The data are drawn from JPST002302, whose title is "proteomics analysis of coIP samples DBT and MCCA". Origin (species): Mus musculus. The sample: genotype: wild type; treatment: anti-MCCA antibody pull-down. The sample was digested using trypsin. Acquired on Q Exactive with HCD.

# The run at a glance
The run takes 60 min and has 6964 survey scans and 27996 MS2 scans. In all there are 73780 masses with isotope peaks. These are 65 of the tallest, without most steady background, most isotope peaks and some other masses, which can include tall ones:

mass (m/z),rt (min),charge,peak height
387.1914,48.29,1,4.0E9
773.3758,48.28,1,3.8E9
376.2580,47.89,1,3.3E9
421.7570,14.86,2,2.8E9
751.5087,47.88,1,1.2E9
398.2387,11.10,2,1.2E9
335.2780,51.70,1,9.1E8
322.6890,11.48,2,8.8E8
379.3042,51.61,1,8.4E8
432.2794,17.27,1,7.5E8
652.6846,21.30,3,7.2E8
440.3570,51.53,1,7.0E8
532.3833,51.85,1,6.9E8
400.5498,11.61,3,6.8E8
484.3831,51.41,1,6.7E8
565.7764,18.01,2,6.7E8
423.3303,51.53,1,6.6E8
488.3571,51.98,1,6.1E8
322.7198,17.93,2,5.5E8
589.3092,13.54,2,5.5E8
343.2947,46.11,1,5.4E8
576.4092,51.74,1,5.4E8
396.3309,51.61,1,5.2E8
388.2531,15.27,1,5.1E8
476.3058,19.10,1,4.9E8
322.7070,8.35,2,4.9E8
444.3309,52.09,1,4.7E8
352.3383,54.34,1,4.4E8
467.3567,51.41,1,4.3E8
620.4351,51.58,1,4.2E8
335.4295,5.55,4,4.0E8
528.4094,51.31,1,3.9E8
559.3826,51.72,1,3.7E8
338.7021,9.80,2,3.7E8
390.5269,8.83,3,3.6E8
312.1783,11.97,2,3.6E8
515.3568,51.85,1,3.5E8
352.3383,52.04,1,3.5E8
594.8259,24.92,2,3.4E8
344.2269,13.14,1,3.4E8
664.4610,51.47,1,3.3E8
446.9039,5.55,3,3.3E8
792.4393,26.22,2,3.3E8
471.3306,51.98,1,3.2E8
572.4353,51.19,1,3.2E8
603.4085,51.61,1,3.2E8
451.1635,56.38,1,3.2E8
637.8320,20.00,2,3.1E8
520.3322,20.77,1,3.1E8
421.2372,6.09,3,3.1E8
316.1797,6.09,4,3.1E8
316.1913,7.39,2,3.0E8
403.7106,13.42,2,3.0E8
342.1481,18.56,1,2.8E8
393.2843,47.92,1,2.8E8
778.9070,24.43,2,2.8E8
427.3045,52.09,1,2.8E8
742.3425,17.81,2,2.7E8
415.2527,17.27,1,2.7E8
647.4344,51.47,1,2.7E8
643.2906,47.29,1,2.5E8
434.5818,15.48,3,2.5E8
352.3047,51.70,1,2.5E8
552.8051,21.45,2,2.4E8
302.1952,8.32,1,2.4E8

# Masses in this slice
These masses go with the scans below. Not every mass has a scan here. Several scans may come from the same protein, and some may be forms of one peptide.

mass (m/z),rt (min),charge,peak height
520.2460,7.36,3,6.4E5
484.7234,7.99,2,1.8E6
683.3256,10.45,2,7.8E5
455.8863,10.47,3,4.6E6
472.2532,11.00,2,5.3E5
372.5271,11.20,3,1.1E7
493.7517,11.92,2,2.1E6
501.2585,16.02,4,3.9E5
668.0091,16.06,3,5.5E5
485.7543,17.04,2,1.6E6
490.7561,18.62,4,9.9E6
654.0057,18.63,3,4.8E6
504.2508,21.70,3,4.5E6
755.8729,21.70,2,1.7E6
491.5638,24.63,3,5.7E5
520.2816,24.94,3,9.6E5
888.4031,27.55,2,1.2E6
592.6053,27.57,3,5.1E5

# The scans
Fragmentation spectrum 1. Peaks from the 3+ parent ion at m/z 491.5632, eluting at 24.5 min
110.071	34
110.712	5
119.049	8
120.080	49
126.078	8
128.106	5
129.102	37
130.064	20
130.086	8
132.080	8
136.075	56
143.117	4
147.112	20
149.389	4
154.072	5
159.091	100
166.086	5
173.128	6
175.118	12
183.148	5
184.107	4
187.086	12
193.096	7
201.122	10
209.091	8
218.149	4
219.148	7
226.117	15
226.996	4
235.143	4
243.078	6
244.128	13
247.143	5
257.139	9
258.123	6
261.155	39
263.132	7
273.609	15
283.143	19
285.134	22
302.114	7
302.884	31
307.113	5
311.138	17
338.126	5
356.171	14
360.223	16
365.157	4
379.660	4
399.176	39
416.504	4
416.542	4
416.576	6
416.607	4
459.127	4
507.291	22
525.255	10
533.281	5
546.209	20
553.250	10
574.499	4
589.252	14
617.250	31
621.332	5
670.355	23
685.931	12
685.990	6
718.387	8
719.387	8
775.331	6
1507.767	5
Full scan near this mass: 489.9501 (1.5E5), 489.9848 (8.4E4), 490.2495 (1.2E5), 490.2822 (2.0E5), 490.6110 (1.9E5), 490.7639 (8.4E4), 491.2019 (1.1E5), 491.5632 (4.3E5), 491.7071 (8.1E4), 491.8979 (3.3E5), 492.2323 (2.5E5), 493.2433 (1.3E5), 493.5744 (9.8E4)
Matched peaks:
147.112 → y1 +K
261.155 → y2 +N
360.223 → y3 +V
507.291 → y4 +F
670.355 → y5 +Y
285.134 → b2 +HF
399.176 → b4 +GG
546.209 → b5 +M[+15.9949]
273.609 → b5^2
617.250 → b6 +A
129.102 → y1-H2O
130.086 → y1-NH3
244.128 → y2-NH3
553.250 → b6-CH4SO
257.139 → a2
589.252 → a6
219.148 → int(FV-CO)
247.143 → int(FV)
258.123 → int(AW)
283.143 → int(YF-CO)
311.138 → int(YF)
110.071 → H immonium
120.080 → F immonium
136.075 → Y immonium
159.091 → W immonium
Interpretation: HFGGM[+15.9949]AWYFVNK
Certainty: near certain
Source protein: Small ribosomal subunit protein mS22 (Mrps22, Q9CXW2)

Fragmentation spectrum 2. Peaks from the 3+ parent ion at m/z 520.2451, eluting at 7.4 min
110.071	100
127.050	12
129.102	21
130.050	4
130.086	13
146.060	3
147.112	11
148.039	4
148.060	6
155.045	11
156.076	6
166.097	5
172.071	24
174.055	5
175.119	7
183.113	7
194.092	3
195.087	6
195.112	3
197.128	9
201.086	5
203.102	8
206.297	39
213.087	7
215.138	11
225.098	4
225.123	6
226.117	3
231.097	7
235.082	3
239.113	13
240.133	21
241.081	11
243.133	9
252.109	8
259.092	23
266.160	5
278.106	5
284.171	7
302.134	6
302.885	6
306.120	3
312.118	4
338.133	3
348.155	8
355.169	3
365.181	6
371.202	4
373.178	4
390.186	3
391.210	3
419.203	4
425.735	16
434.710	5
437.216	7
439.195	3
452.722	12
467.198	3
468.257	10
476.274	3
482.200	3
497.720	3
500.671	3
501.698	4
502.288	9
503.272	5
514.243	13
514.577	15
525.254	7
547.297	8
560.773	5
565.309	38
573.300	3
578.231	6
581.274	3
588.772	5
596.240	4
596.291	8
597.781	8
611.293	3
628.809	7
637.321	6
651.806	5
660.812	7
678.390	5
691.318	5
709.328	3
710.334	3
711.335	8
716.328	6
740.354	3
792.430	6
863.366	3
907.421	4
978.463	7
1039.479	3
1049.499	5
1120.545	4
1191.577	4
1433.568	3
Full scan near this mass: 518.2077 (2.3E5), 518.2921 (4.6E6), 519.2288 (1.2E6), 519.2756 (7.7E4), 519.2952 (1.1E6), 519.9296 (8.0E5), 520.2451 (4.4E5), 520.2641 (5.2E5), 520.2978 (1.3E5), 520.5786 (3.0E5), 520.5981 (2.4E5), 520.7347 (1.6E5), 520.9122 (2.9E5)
Matched peaks:
147.112 → y1 +K
365.181 → y2 +W[+31.9898]
390.186 → y5^2 +REE
907.421 → y6 +Q
978.463 → y7 +A
1049.499 → y8 +A
525.254 → y8^2
1120.545 → y9 +A
560.773 → y9^2
1191.577 → y10 +A
596.291 → y10^2
660.812 → y11^2 +E
711.335 → y12^2 +T
239.113 → b2 +HT
439.195 → b4 +EA
581.274 → b6 +AA
597.781 → b11^2
129.102 → y1-H2O
130.086 → y1-NH3
348.155 → y2-NH3
651.806 → y11-H2O^2
588.772 → b11-H2O^2
514.243 → precursor-H2O^3
514.577 → precursor-NH3^3
302.134 → int(TEA)
110.071 → H immonium
Interpretation: HTEAAAAQREEW[+31.9898]K
Certainty: very likely
Source protein: Heterogeneous nuclear ribonucleoprotein D0 (Hnrnpd, Q60668)

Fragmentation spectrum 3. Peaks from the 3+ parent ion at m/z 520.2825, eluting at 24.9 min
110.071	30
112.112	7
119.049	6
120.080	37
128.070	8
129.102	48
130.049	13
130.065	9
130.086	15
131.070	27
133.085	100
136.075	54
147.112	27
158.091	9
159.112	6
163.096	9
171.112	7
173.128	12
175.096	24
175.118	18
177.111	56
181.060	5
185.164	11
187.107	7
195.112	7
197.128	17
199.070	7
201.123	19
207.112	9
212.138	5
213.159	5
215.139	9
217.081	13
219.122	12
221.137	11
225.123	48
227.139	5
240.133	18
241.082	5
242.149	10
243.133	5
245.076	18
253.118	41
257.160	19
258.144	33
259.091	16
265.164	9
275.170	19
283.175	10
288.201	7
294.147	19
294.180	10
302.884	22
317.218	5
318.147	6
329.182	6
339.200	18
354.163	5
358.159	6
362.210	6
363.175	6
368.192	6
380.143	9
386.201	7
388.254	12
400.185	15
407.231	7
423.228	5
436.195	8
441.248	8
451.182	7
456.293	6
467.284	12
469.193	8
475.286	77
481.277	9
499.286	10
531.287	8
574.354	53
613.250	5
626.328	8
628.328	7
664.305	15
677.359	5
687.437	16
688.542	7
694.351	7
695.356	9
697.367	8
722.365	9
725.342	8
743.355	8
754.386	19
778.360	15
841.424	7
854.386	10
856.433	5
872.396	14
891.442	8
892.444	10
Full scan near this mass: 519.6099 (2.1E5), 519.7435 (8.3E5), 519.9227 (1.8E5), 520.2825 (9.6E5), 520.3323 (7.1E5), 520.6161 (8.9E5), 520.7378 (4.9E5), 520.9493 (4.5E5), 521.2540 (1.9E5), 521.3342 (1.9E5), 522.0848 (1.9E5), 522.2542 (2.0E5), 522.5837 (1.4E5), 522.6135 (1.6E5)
Matched peaks:
147.112 → y1 +K
275.170 → y2 +Q
388.254 → y3 +L
475.286 → y4 +S
574.354 → y5 +V
687.437 → y6 +L
130.049 → b1 +[+42.0106]-S
258.144 → b2 +K
386.201 → b3 +Q
499.286 → b4 +L
628.328 → b5 +E
743.355 → b6 +D
872.396 → b7 +E
129.102 → y1-H2O
130.086 → y1-NH3
257.160 → y2-H2O
240.133 → b2-H2O
368.192 → b3-H2O
481.277 → b4-H2O
725.342 → b6-H2O
363.175 → b6-H2O^2
854.386 → b7-H2O
329.182 → int(SLQ)
358.159 → int(LED)
Interpretation: [+42.0106]-SKQLEDELVSLQK
Certainty: very likely
Source protein: Tropomyosin alpha-1 chain (Tpm1, P58771)

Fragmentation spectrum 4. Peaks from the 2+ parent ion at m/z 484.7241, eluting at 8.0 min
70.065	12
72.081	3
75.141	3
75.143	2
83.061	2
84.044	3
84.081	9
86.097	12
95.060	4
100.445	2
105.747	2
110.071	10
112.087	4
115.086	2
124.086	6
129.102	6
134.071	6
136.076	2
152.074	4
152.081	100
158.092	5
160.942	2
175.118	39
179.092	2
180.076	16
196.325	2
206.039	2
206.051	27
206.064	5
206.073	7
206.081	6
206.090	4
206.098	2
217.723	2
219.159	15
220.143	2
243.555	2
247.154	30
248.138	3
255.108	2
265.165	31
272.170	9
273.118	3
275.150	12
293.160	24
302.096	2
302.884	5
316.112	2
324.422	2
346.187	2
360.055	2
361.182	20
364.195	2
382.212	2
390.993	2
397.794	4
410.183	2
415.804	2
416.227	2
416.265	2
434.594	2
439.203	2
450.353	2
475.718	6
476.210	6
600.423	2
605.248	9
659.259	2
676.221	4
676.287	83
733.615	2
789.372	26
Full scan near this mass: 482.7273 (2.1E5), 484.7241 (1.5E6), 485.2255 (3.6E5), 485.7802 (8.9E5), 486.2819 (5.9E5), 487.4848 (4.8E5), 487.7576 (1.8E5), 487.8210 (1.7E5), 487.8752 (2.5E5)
Matched peaks:
175.118 → y1 +R
361.182 → y3 +AD
476.210 → y4 +D
605.248 → y5 +E
676.287 → y6 +A
789.372 → y7 +I
180.076 → b1 +[+42.0106]-H
293.160 → b2 +I
364.195 → b3 +A
158.092 → y1-NH3
273.118 → y2-NH3
659.259 → y6-NH3
275.150 → b2-H2O
346.187 → b3-H2O
152.081 → a1
265.165 → a2
475.718 → precursor-H2O^2
302.096 → int(DAD)
316.112 → int(AED)
84.044 → E-H2O immonium
86.097 → L/I immonium
110.071 → H immonium
112.087 → R-NH3 immonium
Interpretation: [+42.0106]-HIAEDADR
Certainty: very likely
Source protein: Tropomyosin alpha-1 chain (Tpm1, P58771)

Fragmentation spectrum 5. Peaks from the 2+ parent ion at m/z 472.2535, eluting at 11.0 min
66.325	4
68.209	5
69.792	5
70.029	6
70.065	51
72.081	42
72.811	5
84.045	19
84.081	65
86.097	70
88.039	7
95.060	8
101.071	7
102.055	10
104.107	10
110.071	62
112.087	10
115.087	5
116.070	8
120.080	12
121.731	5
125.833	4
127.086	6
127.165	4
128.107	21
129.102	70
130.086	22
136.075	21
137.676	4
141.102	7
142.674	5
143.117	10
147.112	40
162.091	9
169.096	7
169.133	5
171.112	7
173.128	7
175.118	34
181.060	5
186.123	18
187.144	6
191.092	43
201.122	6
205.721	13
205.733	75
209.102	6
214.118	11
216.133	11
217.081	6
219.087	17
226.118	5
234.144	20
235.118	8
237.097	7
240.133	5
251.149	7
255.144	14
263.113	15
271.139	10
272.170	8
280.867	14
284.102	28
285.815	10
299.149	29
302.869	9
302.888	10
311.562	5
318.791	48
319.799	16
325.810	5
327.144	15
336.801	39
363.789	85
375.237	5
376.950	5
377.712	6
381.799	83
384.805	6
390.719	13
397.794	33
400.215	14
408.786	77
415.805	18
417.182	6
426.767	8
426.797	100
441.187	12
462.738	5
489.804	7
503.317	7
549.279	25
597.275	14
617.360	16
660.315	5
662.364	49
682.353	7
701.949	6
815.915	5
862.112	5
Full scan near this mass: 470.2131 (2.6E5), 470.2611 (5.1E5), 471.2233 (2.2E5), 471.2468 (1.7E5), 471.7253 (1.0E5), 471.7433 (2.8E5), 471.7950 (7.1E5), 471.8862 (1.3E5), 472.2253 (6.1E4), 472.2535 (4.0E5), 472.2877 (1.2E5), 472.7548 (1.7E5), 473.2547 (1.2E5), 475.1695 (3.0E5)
Matched peaks:
147.112 → y1 +K
234.144 → y2 +S
503.317 → y5 +VGL
617.360 → y6 +N
377.712 → y7^2 +H
327.144 → b2 +[+26.0157]-YH
441.187 → b3 +N
597.275 → b5 +VG
129.102 → y1-H2O
130.086 → y1-NH3
216.133 → y2-H2O
162.091 → a1
299.149 → a2
271.139 → int(NVG)
72.081 → V immonium
84.081 → K-NH3 immonium
86.097 → L/I immonium
110.071 → H immonium
136.075 → Y immonium
Interpretation: [+26.0157]-YHNVGLSK
Certainty: likely
Source protein: Heterogeneous nuclear ribonucleoprotein D0 (Hnrnpd, Q60668), if the peptide is right

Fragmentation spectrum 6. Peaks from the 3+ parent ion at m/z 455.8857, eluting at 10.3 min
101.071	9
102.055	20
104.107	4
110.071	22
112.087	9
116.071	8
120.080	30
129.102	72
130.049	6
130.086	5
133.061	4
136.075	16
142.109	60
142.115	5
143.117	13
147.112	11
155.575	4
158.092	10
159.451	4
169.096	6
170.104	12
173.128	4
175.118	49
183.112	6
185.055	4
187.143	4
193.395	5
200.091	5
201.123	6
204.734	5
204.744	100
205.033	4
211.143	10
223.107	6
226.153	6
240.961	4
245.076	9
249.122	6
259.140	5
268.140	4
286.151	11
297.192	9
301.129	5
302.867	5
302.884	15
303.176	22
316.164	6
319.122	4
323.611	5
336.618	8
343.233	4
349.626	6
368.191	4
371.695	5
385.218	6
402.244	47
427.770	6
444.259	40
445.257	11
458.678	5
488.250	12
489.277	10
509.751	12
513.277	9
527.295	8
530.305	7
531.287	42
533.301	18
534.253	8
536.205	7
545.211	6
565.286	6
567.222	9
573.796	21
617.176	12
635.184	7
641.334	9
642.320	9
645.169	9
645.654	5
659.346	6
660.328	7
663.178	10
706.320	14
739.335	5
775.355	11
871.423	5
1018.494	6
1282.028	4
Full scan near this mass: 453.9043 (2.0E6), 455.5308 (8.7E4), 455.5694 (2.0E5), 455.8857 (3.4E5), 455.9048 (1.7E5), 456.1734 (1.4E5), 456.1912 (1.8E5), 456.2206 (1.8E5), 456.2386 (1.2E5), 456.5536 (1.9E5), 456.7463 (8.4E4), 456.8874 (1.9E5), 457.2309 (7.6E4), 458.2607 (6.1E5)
Matched peaks:
175.118 → y1 +R
303.176 → y2 +Q
402.244 → y3 +V
531.287 → y4 +E
660.328 → y5 +E
775.355 → y6 +D
226.153 → b2 +KP
297.192 → b3 +A
444.259 → b4 +F
706.320 → b6 +M[+15.9949]D
158.092 → y1-NH3
286.151 → y2-NH3
385.218 → y3-NH3
513.277 → y4-H2O
642.320 → y5-H2O
527.295 → b5-CH4SO
316.164 → int(PAF)
101.071 → Q immonium
102.055 → E immonium
112.087 → R-NH3 immonium
120.080 → F immonium
Interpretation: KPAFM[+15.9949]DEEVQR
Certainty: near certain
Source protein: Small ribosomal subunit protein mS22 (Mrps22, Q9CXW2)

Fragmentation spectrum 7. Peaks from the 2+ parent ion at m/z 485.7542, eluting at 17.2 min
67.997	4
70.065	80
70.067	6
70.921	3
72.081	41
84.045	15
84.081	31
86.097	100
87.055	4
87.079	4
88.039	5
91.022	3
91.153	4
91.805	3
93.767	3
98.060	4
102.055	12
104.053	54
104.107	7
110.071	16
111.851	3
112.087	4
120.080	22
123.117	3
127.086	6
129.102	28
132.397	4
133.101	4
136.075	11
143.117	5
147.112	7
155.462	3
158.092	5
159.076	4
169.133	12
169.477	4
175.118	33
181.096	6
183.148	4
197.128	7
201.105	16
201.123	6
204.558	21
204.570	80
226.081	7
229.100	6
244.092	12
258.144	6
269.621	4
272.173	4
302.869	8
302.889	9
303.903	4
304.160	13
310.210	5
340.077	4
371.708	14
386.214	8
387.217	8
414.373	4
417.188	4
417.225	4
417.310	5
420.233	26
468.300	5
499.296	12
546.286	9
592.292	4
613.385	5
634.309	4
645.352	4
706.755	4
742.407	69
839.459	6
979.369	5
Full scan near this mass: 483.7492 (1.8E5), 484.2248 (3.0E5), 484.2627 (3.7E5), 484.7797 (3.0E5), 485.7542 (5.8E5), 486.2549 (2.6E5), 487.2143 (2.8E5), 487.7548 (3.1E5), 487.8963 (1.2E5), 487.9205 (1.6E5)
Matched peaks:
175.118 → y1 +R
304.160 → y2 +E
546.286 → y4 +LE
645.352 → y5 +V
742.407 → y6 +P
371.708 → y6^2
839.459 → y7 +P
420.233 → y7^2
229.100 → b2 +MP
158.092 → y1-NH3
201.105 → a2
169.133 → int(PV-CO)
197.128 → int(PV)
310.210 → int(PVL)
70.065 → P immonium
72.081 → V immonium
84.045 → E-H2O immonium
86.097 → L/I immonium
102.055 → E immonium
104.053 → M immonium
112.087 → R-NH3 immonium
Interpretation: MPPVLEER
Certainty: near certain
Source protein: Small ribosomal subunit protein mS22 (Mrps22, Q9CXW2)

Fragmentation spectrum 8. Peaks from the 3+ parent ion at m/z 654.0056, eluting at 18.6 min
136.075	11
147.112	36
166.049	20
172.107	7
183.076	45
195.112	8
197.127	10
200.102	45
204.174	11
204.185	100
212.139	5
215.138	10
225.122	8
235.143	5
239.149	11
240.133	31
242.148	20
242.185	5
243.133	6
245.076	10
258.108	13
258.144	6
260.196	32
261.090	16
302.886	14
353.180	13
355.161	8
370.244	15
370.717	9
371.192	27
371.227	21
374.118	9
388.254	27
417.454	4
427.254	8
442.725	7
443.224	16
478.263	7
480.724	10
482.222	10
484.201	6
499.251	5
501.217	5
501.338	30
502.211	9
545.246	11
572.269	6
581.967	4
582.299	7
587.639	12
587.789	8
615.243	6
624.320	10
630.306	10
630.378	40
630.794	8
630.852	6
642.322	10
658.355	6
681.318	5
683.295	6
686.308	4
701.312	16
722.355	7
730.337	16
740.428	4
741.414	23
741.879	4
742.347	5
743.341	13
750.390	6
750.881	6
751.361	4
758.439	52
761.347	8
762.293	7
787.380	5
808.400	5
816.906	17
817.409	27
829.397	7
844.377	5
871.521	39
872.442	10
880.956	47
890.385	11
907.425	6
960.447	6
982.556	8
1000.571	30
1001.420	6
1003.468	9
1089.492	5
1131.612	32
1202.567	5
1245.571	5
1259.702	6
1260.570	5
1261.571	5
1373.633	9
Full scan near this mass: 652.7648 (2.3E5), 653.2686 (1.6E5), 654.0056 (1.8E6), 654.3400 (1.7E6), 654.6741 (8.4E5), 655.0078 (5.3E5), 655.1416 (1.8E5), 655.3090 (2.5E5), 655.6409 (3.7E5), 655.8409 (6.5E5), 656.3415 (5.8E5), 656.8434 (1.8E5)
Matched peaks:
147.112 → y1 +K
260.196 → y2 +L
388.254 → y3 +Q
501.338 → y4 +I
630.378 → y5 +E
758.439 → y6 +Q
871.521 → y7 +I
1000.571 → y8 +E
1131.612 → y9 +M
1259.702 → y10 +K
816.906 → y13^2 +DEE
880.956 → y14^2 +K
587.639 → y14^3
200.102 → b2 +AQ
443.224 → b4 +KD
572.269 → b5 +E
701.312 → b6 +E
829.397 → b7 +K
960.447 → b8 +M
480.724 → b8^2
1089.492 → b9 +E
545.246 → b9^2
1202.567 → b10 +I
730.337 → b12^2 +QE
242.185 → y2-H2O
370.244 → y3-H2O
371.227 → y3-NH3
740.428 → y6-H2O
741.414 → y6-NH3
370.717 → y6-H2O^2
427.254 → y7-H2O^2
982.556 → y8-H2O
750.390 → y12-H2O^2
750.881 → y12-NH3^2
808.400 → y13-NH3^2
872.442 → y14-NH3^2
183.076 → b2-NH3
683.295 → b6-H2O
172.107 → a2
215.138 → int(EI-CO)
225.122 → int(EI-H2O)
240.133 → int(EK-H2O)
242.148 → int(IQ)
243.133 → int(EI)
245.076 → int(DE)
258.108 → int(QE)
258.144 → int(EK)
261.090 → int(ME)
353.180 → int(EIQ-H2O)
371.192 → int(EIQ)
374.118 → int(DEE)
499.251 → int(QEIQ)
502.211 → int(KDEE)
817.409 → y13^2 isotope
Interpretation: AQKDEEKMEIQEIQLK
Certainty: near certain
Source protein: Tropomyosin alpha-1 chain (Tpm1, P58771)

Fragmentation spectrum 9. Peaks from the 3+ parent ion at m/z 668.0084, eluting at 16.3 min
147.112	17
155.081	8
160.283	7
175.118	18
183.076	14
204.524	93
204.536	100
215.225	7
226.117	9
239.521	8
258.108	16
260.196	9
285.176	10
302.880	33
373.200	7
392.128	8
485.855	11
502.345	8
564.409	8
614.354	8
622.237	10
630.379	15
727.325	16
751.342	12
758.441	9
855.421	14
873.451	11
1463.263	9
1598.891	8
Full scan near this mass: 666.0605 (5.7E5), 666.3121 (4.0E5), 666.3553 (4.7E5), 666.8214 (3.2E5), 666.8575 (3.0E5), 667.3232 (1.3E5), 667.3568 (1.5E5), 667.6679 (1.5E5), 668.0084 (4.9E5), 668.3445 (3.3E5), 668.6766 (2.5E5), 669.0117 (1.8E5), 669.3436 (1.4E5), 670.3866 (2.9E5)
Relative to scan 8, the neutral mass is about 42.01 Da heavier. Shared peaks include scan 8's y1, y2, y5 and y6. Shifted by that mass, divided by the ion's charge: scan 8's b12^2 to 751.342.
Matched peaks:
147.112 → y1 +K
260.196 → y2 +L
630.379 → y5 +EIQ
758.441 → y6 +Q
226.117 → b2 +[+26.0157]-AQ
727.325 → b6
855.421 → b7 +K
751.342 → b12^2
Interpretation: [+26.0157]-AQKDEEKM[+15.9949]EIQEIQLK
Certainty: very likely
Source protein: Tropomyosin alpha-1 chain (Tpm1, P58771)

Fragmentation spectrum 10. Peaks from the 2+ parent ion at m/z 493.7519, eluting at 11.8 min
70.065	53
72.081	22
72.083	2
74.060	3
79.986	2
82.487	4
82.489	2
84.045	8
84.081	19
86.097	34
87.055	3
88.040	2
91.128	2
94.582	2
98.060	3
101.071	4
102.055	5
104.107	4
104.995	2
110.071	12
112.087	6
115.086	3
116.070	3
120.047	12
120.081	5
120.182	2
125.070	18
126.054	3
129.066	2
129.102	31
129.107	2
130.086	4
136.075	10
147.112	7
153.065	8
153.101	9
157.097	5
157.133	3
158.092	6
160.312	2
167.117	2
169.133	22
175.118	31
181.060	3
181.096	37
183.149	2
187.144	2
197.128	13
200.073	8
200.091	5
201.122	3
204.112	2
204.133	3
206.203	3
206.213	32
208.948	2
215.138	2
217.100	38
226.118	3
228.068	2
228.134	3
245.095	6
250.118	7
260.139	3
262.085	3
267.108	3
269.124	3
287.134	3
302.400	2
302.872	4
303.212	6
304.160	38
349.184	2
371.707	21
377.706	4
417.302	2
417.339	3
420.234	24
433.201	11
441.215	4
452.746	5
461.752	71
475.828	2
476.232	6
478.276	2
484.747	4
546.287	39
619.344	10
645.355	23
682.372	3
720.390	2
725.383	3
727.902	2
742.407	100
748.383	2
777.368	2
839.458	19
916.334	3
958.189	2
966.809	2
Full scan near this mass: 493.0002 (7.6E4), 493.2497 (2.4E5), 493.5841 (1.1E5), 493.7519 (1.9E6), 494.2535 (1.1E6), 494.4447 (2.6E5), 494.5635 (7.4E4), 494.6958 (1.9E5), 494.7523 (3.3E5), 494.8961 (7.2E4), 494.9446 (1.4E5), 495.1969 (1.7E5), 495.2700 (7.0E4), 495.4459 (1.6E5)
Compared with scan 7, this peptide measures about 16.00 Da heavier. Recurring here: that scan's y1, y2, y4, y5, y6, y6^2, y7 and y7^2. Shifted by that mass: that scan's b2 to 245.095.
Matched peaks:
175.118 → y1 +R
304.160 → y2 +E
433.201 → y3 +E
546.287 → y4 +L
645.355 → y5 +V
742.407 → y6 +P
371.707 → y6^2
839.458 → y7 +P
420.234 → y7^2
245.095 → b2 +M[+15.9949]P
441.215 → b4 +PV
158.092 → y1-NH3
287.134 → y2-NH3
725.383 → y6-NH3
181.096 → b2-CH4SO
619.344 → b6-CH4SO
748.383 → b7-CH4SO
120.047 → a1
217.100 → a2
461.752 → precursor-CH4SO^2
484.747 → precursor-H2O^2
169.133 → int(PV-CO)
197.128 → int(PV)
70.065 → P immonium
72.081 → V immonium
84.045 → E-H2O immonium
86.097 → L/I immonium
102.055 → E immonium
112.087 → R-NH3 immonium
Interpretation: M[+15.9949]PPVLEER
Certainty: near certain
Source protein: Small ribosomal subunit protein mS22 (Mrps22, Q9CXW2)

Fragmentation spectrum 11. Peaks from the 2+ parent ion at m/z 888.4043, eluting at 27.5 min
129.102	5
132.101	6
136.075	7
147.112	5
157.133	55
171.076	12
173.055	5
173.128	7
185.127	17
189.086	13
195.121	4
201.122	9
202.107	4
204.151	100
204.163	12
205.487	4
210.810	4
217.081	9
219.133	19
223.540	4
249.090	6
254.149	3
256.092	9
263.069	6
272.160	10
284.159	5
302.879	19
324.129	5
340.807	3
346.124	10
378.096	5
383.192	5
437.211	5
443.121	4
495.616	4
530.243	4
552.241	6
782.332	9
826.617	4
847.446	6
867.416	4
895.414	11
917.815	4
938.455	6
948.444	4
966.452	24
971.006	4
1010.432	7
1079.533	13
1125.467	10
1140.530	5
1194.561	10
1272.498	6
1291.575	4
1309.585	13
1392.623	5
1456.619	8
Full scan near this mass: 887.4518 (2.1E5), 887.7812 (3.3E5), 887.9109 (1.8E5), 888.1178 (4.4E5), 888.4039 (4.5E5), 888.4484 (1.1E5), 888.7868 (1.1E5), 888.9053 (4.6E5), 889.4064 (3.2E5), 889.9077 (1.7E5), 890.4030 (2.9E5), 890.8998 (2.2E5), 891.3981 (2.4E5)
Matched peaks:
132.101 → y1 +I
219.133 → y2 +S
185.127 → b2 +AI
272.160 → b3 +S
530.243 → b5 +EE
895.414 → b8 +LDH
966.452 → b9 +A
1079.533 → b10 +L
1194.561 → b11 +N[+0.9840]
1309.585 → b12 +D
1456.619 → b13 +M[+15.9949]
201.122 → y2-H2O
254.149 → b3-H2O
383.192 → b4-H2O
948.444 → b9-H2O
1291.575 → b12-H2O
1392.623 → b13-CH4SO
157.133 → a2
867.416 → a8
938.455 → a9
324.129 → int(DHA)
346.124 → int(SEE)
378.096 → int(N[+0.9840]DM[+15.9949])
437.211 → int(LDHA)
Interpretation: AISEELDHALN[+0.9840]DM[+15.9949]TSI
Certainty: near certain
Source protein: Tropomyosin alpha-1 chain (Tpm1, P58771)

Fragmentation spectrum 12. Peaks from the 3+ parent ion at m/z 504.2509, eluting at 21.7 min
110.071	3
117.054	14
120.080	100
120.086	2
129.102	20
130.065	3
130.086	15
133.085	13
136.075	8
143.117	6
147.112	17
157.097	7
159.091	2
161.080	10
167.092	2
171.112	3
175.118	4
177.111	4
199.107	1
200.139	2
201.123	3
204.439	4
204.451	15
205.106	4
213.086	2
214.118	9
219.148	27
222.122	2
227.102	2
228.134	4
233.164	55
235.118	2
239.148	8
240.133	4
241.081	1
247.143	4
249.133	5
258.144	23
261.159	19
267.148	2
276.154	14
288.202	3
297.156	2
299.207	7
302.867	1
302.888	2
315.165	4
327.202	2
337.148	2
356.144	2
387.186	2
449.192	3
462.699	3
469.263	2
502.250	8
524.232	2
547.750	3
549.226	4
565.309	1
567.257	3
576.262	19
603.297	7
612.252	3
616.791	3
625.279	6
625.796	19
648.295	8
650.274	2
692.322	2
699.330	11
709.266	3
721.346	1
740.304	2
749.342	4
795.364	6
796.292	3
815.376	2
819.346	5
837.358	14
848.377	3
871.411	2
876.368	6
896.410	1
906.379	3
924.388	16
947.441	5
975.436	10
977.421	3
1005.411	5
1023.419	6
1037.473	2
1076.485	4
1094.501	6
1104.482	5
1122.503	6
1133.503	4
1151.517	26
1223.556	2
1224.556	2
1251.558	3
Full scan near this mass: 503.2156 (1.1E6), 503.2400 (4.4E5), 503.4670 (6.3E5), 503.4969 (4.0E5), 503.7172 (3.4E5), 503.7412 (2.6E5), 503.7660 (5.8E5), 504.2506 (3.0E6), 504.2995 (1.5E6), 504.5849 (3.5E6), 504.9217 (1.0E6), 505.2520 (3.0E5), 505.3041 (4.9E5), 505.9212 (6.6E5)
Matched peaks:
147.112 → y1 +K
276.154 → y2 +E
502.250 → y4 +PE
603.297 → y5 +T
740.304 → y6 +D[+21.9819]
837.358 → y7 +P
924.388 → y8 +S
462.699 → y8^2
1037.473 → y9 +L
1094.501 → y10 +G
547.750 → y10^2
1151.517 → y11 +G
576.262 → y11^2
625.796 → y12^2 +V
699.330 → y13^2 +F
261.159 → b2 +IF
129.102 → y1-H2O
130.086 → y1-NH3
258.144 → y2-H2O
387.186 → y3-H2O
819.346 → y7-H2O
906.379 → y8-H2O
1076.485 → y10-H2O
1133.503 → y11-H2O
567.257 → y11-H2O^2
616.791 → y12-H2O^2
233.164 → a2
143.117 → int(GL-CO)
157.097 → int(VG)
171.112 → int(GL)
199.107 → int(TP)
201.123 → int(LS)
214.118 → int(VGG)
219.148 → int(FV-CO)
227.102 → int(PE)
228.134 → int(GGL)
247.143 → int(FV)
315.165 → int(GGLS)
327.202 → int(VGGL)
356.144 → int(PEE)
120.080 → F immonium
Interpretation: IFVGGLSPDTPEEK + a sodium ion in place of a proton (+21.982 Da) (site open)
Certainty: very likely
Source protein: Heterogeneous nuclear ribonucleoprotein D0 (Hnrnpd, Q60668)

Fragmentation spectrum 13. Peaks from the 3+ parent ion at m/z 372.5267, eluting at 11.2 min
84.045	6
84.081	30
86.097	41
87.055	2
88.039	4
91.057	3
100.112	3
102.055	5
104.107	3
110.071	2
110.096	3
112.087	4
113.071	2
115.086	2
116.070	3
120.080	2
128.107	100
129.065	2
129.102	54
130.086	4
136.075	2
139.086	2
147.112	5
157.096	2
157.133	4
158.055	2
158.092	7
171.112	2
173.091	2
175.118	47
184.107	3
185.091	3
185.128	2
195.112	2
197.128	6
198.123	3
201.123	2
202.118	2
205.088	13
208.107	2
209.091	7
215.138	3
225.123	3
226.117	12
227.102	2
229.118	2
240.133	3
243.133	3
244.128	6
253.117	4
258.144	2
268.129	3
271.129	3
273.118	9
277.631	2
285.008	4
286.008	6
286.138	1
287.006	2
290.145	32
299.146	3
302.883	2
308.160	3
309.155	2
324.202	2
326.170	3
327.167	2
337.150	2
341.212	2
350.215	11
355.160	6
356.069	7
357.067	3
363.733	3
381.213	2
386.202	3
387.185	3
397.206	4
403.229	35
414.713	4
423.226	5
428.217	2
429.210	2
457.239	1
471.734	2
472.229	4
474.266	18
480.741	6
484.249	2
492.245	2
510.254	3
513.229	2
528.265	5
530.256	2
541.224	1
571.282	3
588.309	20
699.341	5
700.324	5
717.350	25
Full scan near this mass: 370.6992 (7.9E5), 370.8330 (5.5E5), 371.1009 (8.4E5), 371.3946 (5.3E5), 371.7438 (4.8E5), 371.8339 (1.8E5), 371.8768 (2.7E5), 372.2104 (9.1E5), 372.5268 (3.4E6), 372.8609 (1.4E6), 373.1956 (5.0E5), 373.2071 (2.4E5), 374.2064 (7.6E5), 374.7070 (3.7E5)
Matched peaks:
175.118 → y1 +R
290.145 → y2 +D
403.229 → y3 +I
202.118 → y3^2
474.266 → y4 +A
588.309 → y5 +N
717.350 → y6 +E
423.226 → y7^2 +K
480.741 → y8^2 +D
271.129 → b2 +[+42.0106]-LD
528.265 → b4 +KE
158.092 → y1-NH3
273.118 → y2-NH3
386.202 → y3-NH3
457.239 → y4-NH3
571.282 → y5-NH3
699.341 → y6-H2O
700.324 → y6-NH3
414.713 → y7-NH3^2
471.734 → y8-H2O^2
472.229 → y8-NH3^2
253.117 → b2-H2O
381.213 → b3-H2O
510.254 → b4-H2O
128.107 → a1
243.133 → a2
157.133 → int(AI-CO)
185.128 → int(AI)
201.123 → int(ID-CO)
229.118 → int(ID)
240.133 → int(KE-H2O)
244.128 → int(DK)
258.144 → int(KE)
84.045 → E-H2O immonium
84.081 → K-NH3 immonium
86.097 → L/I immonium
87.055 → N immonium
88.039 → D immonium
102.055 → E immonium
112.087 → R-NH3 immonium
Interpretation: [+42.0106]-LDKENAIDR
Certainty: toss-up
Alternatives: [+42.0106]-LDKENALDR, toss-up
Source protein: Tropomyosin alpha-1 chain (Tpm1, P58771) (or a close relative)

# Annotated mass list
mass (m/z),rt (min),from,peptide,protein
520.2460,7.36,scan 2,HTEAAAAQREEW[+31.9898]K,Hnrnpd
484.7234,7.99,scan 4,[+42.0106]-HIAEDADR,Tpm1
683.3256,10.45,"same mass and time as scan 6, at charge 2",KPAFM[+15.9949]DEEVQR,Mrps22
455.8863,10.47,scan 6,KPAFM[+15.9949]DEEVQR,Mrps22
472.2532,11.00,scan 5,[+26.0157]-YHNVGLSK (uncertain),"Hnrnpd, if the peptide is right"
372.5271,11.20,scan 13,[+42.0106]-LDKENAIDR (I or L uncertain),Tpm1 (or a close relative)
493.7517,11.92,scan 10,M[+15.9949]PPVLEER,Mrps22
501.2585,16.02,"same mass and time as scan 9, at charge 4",[+26.0157]-AQKDEEKM[+15.9949]EIQEIQLK,Tpm1
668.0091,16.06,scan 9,[+26.0157]-AQKDEEKM[+15.9949]EIQEIQLK,Tpm1
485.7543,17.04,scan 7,MPPVLEER,Mrps22
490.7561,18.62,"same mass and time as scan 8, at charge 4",AQKDEEKMEIQEIQLK,Tpm1
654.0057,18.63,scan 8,AQKDEEKMEIQEIQLK,Tpm1
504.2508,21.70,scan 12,IFVGGLSPDTPEEK with a sodium ion in place of a proton (+21.982 Da) (unlocalised),Hnrnpd
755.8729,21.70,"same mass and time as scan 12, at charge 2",IFVGGLSPDTPEEK + a sodium ion in place of a proton (+21.982 Da) (site open),Hnrnpd
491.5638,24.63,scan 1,HFGGM[+15.9949]AWYFVNK,Mrps22
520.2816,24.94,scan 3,[+42.0106]-SKQLEDELVSLQK,Tpm1
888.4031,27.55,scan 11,AISEELDHALN[+0.9840]DM[+15.9949]TSI,Tpm1
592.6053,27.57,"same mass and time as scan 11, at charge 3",AISEELDHALN[+0.9840]DM[+15.9949]TSI,Tpm1

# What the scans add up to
- Scans 1, 6, 7 and 10: 3 peptides of Small ribosomal subunit protein mS22 (Mrps22, Q9CXW2). These scans cover residues 66-76, 127-134 and 266-277 of its 359 residues.
- Scans 2 and 12: 2 peptides of Heterogeneous nuclear ribonucleoprotein D0 (Hnrnpd, Q60668). These scans cover residues 86-98 and 184-197 of its 355 residues. Scan 5 may belong here too.
- Scans 3, 4, 8, 9, 11 and 13: 5 peptides of Tropomyosin alpha-1 chain (Tpm1, P58771). These scans cover residues 13-21, 36-48, 134-149, 153-160 and 269-284 of its 284 residues. 1 of the peptides could also come from a close relative.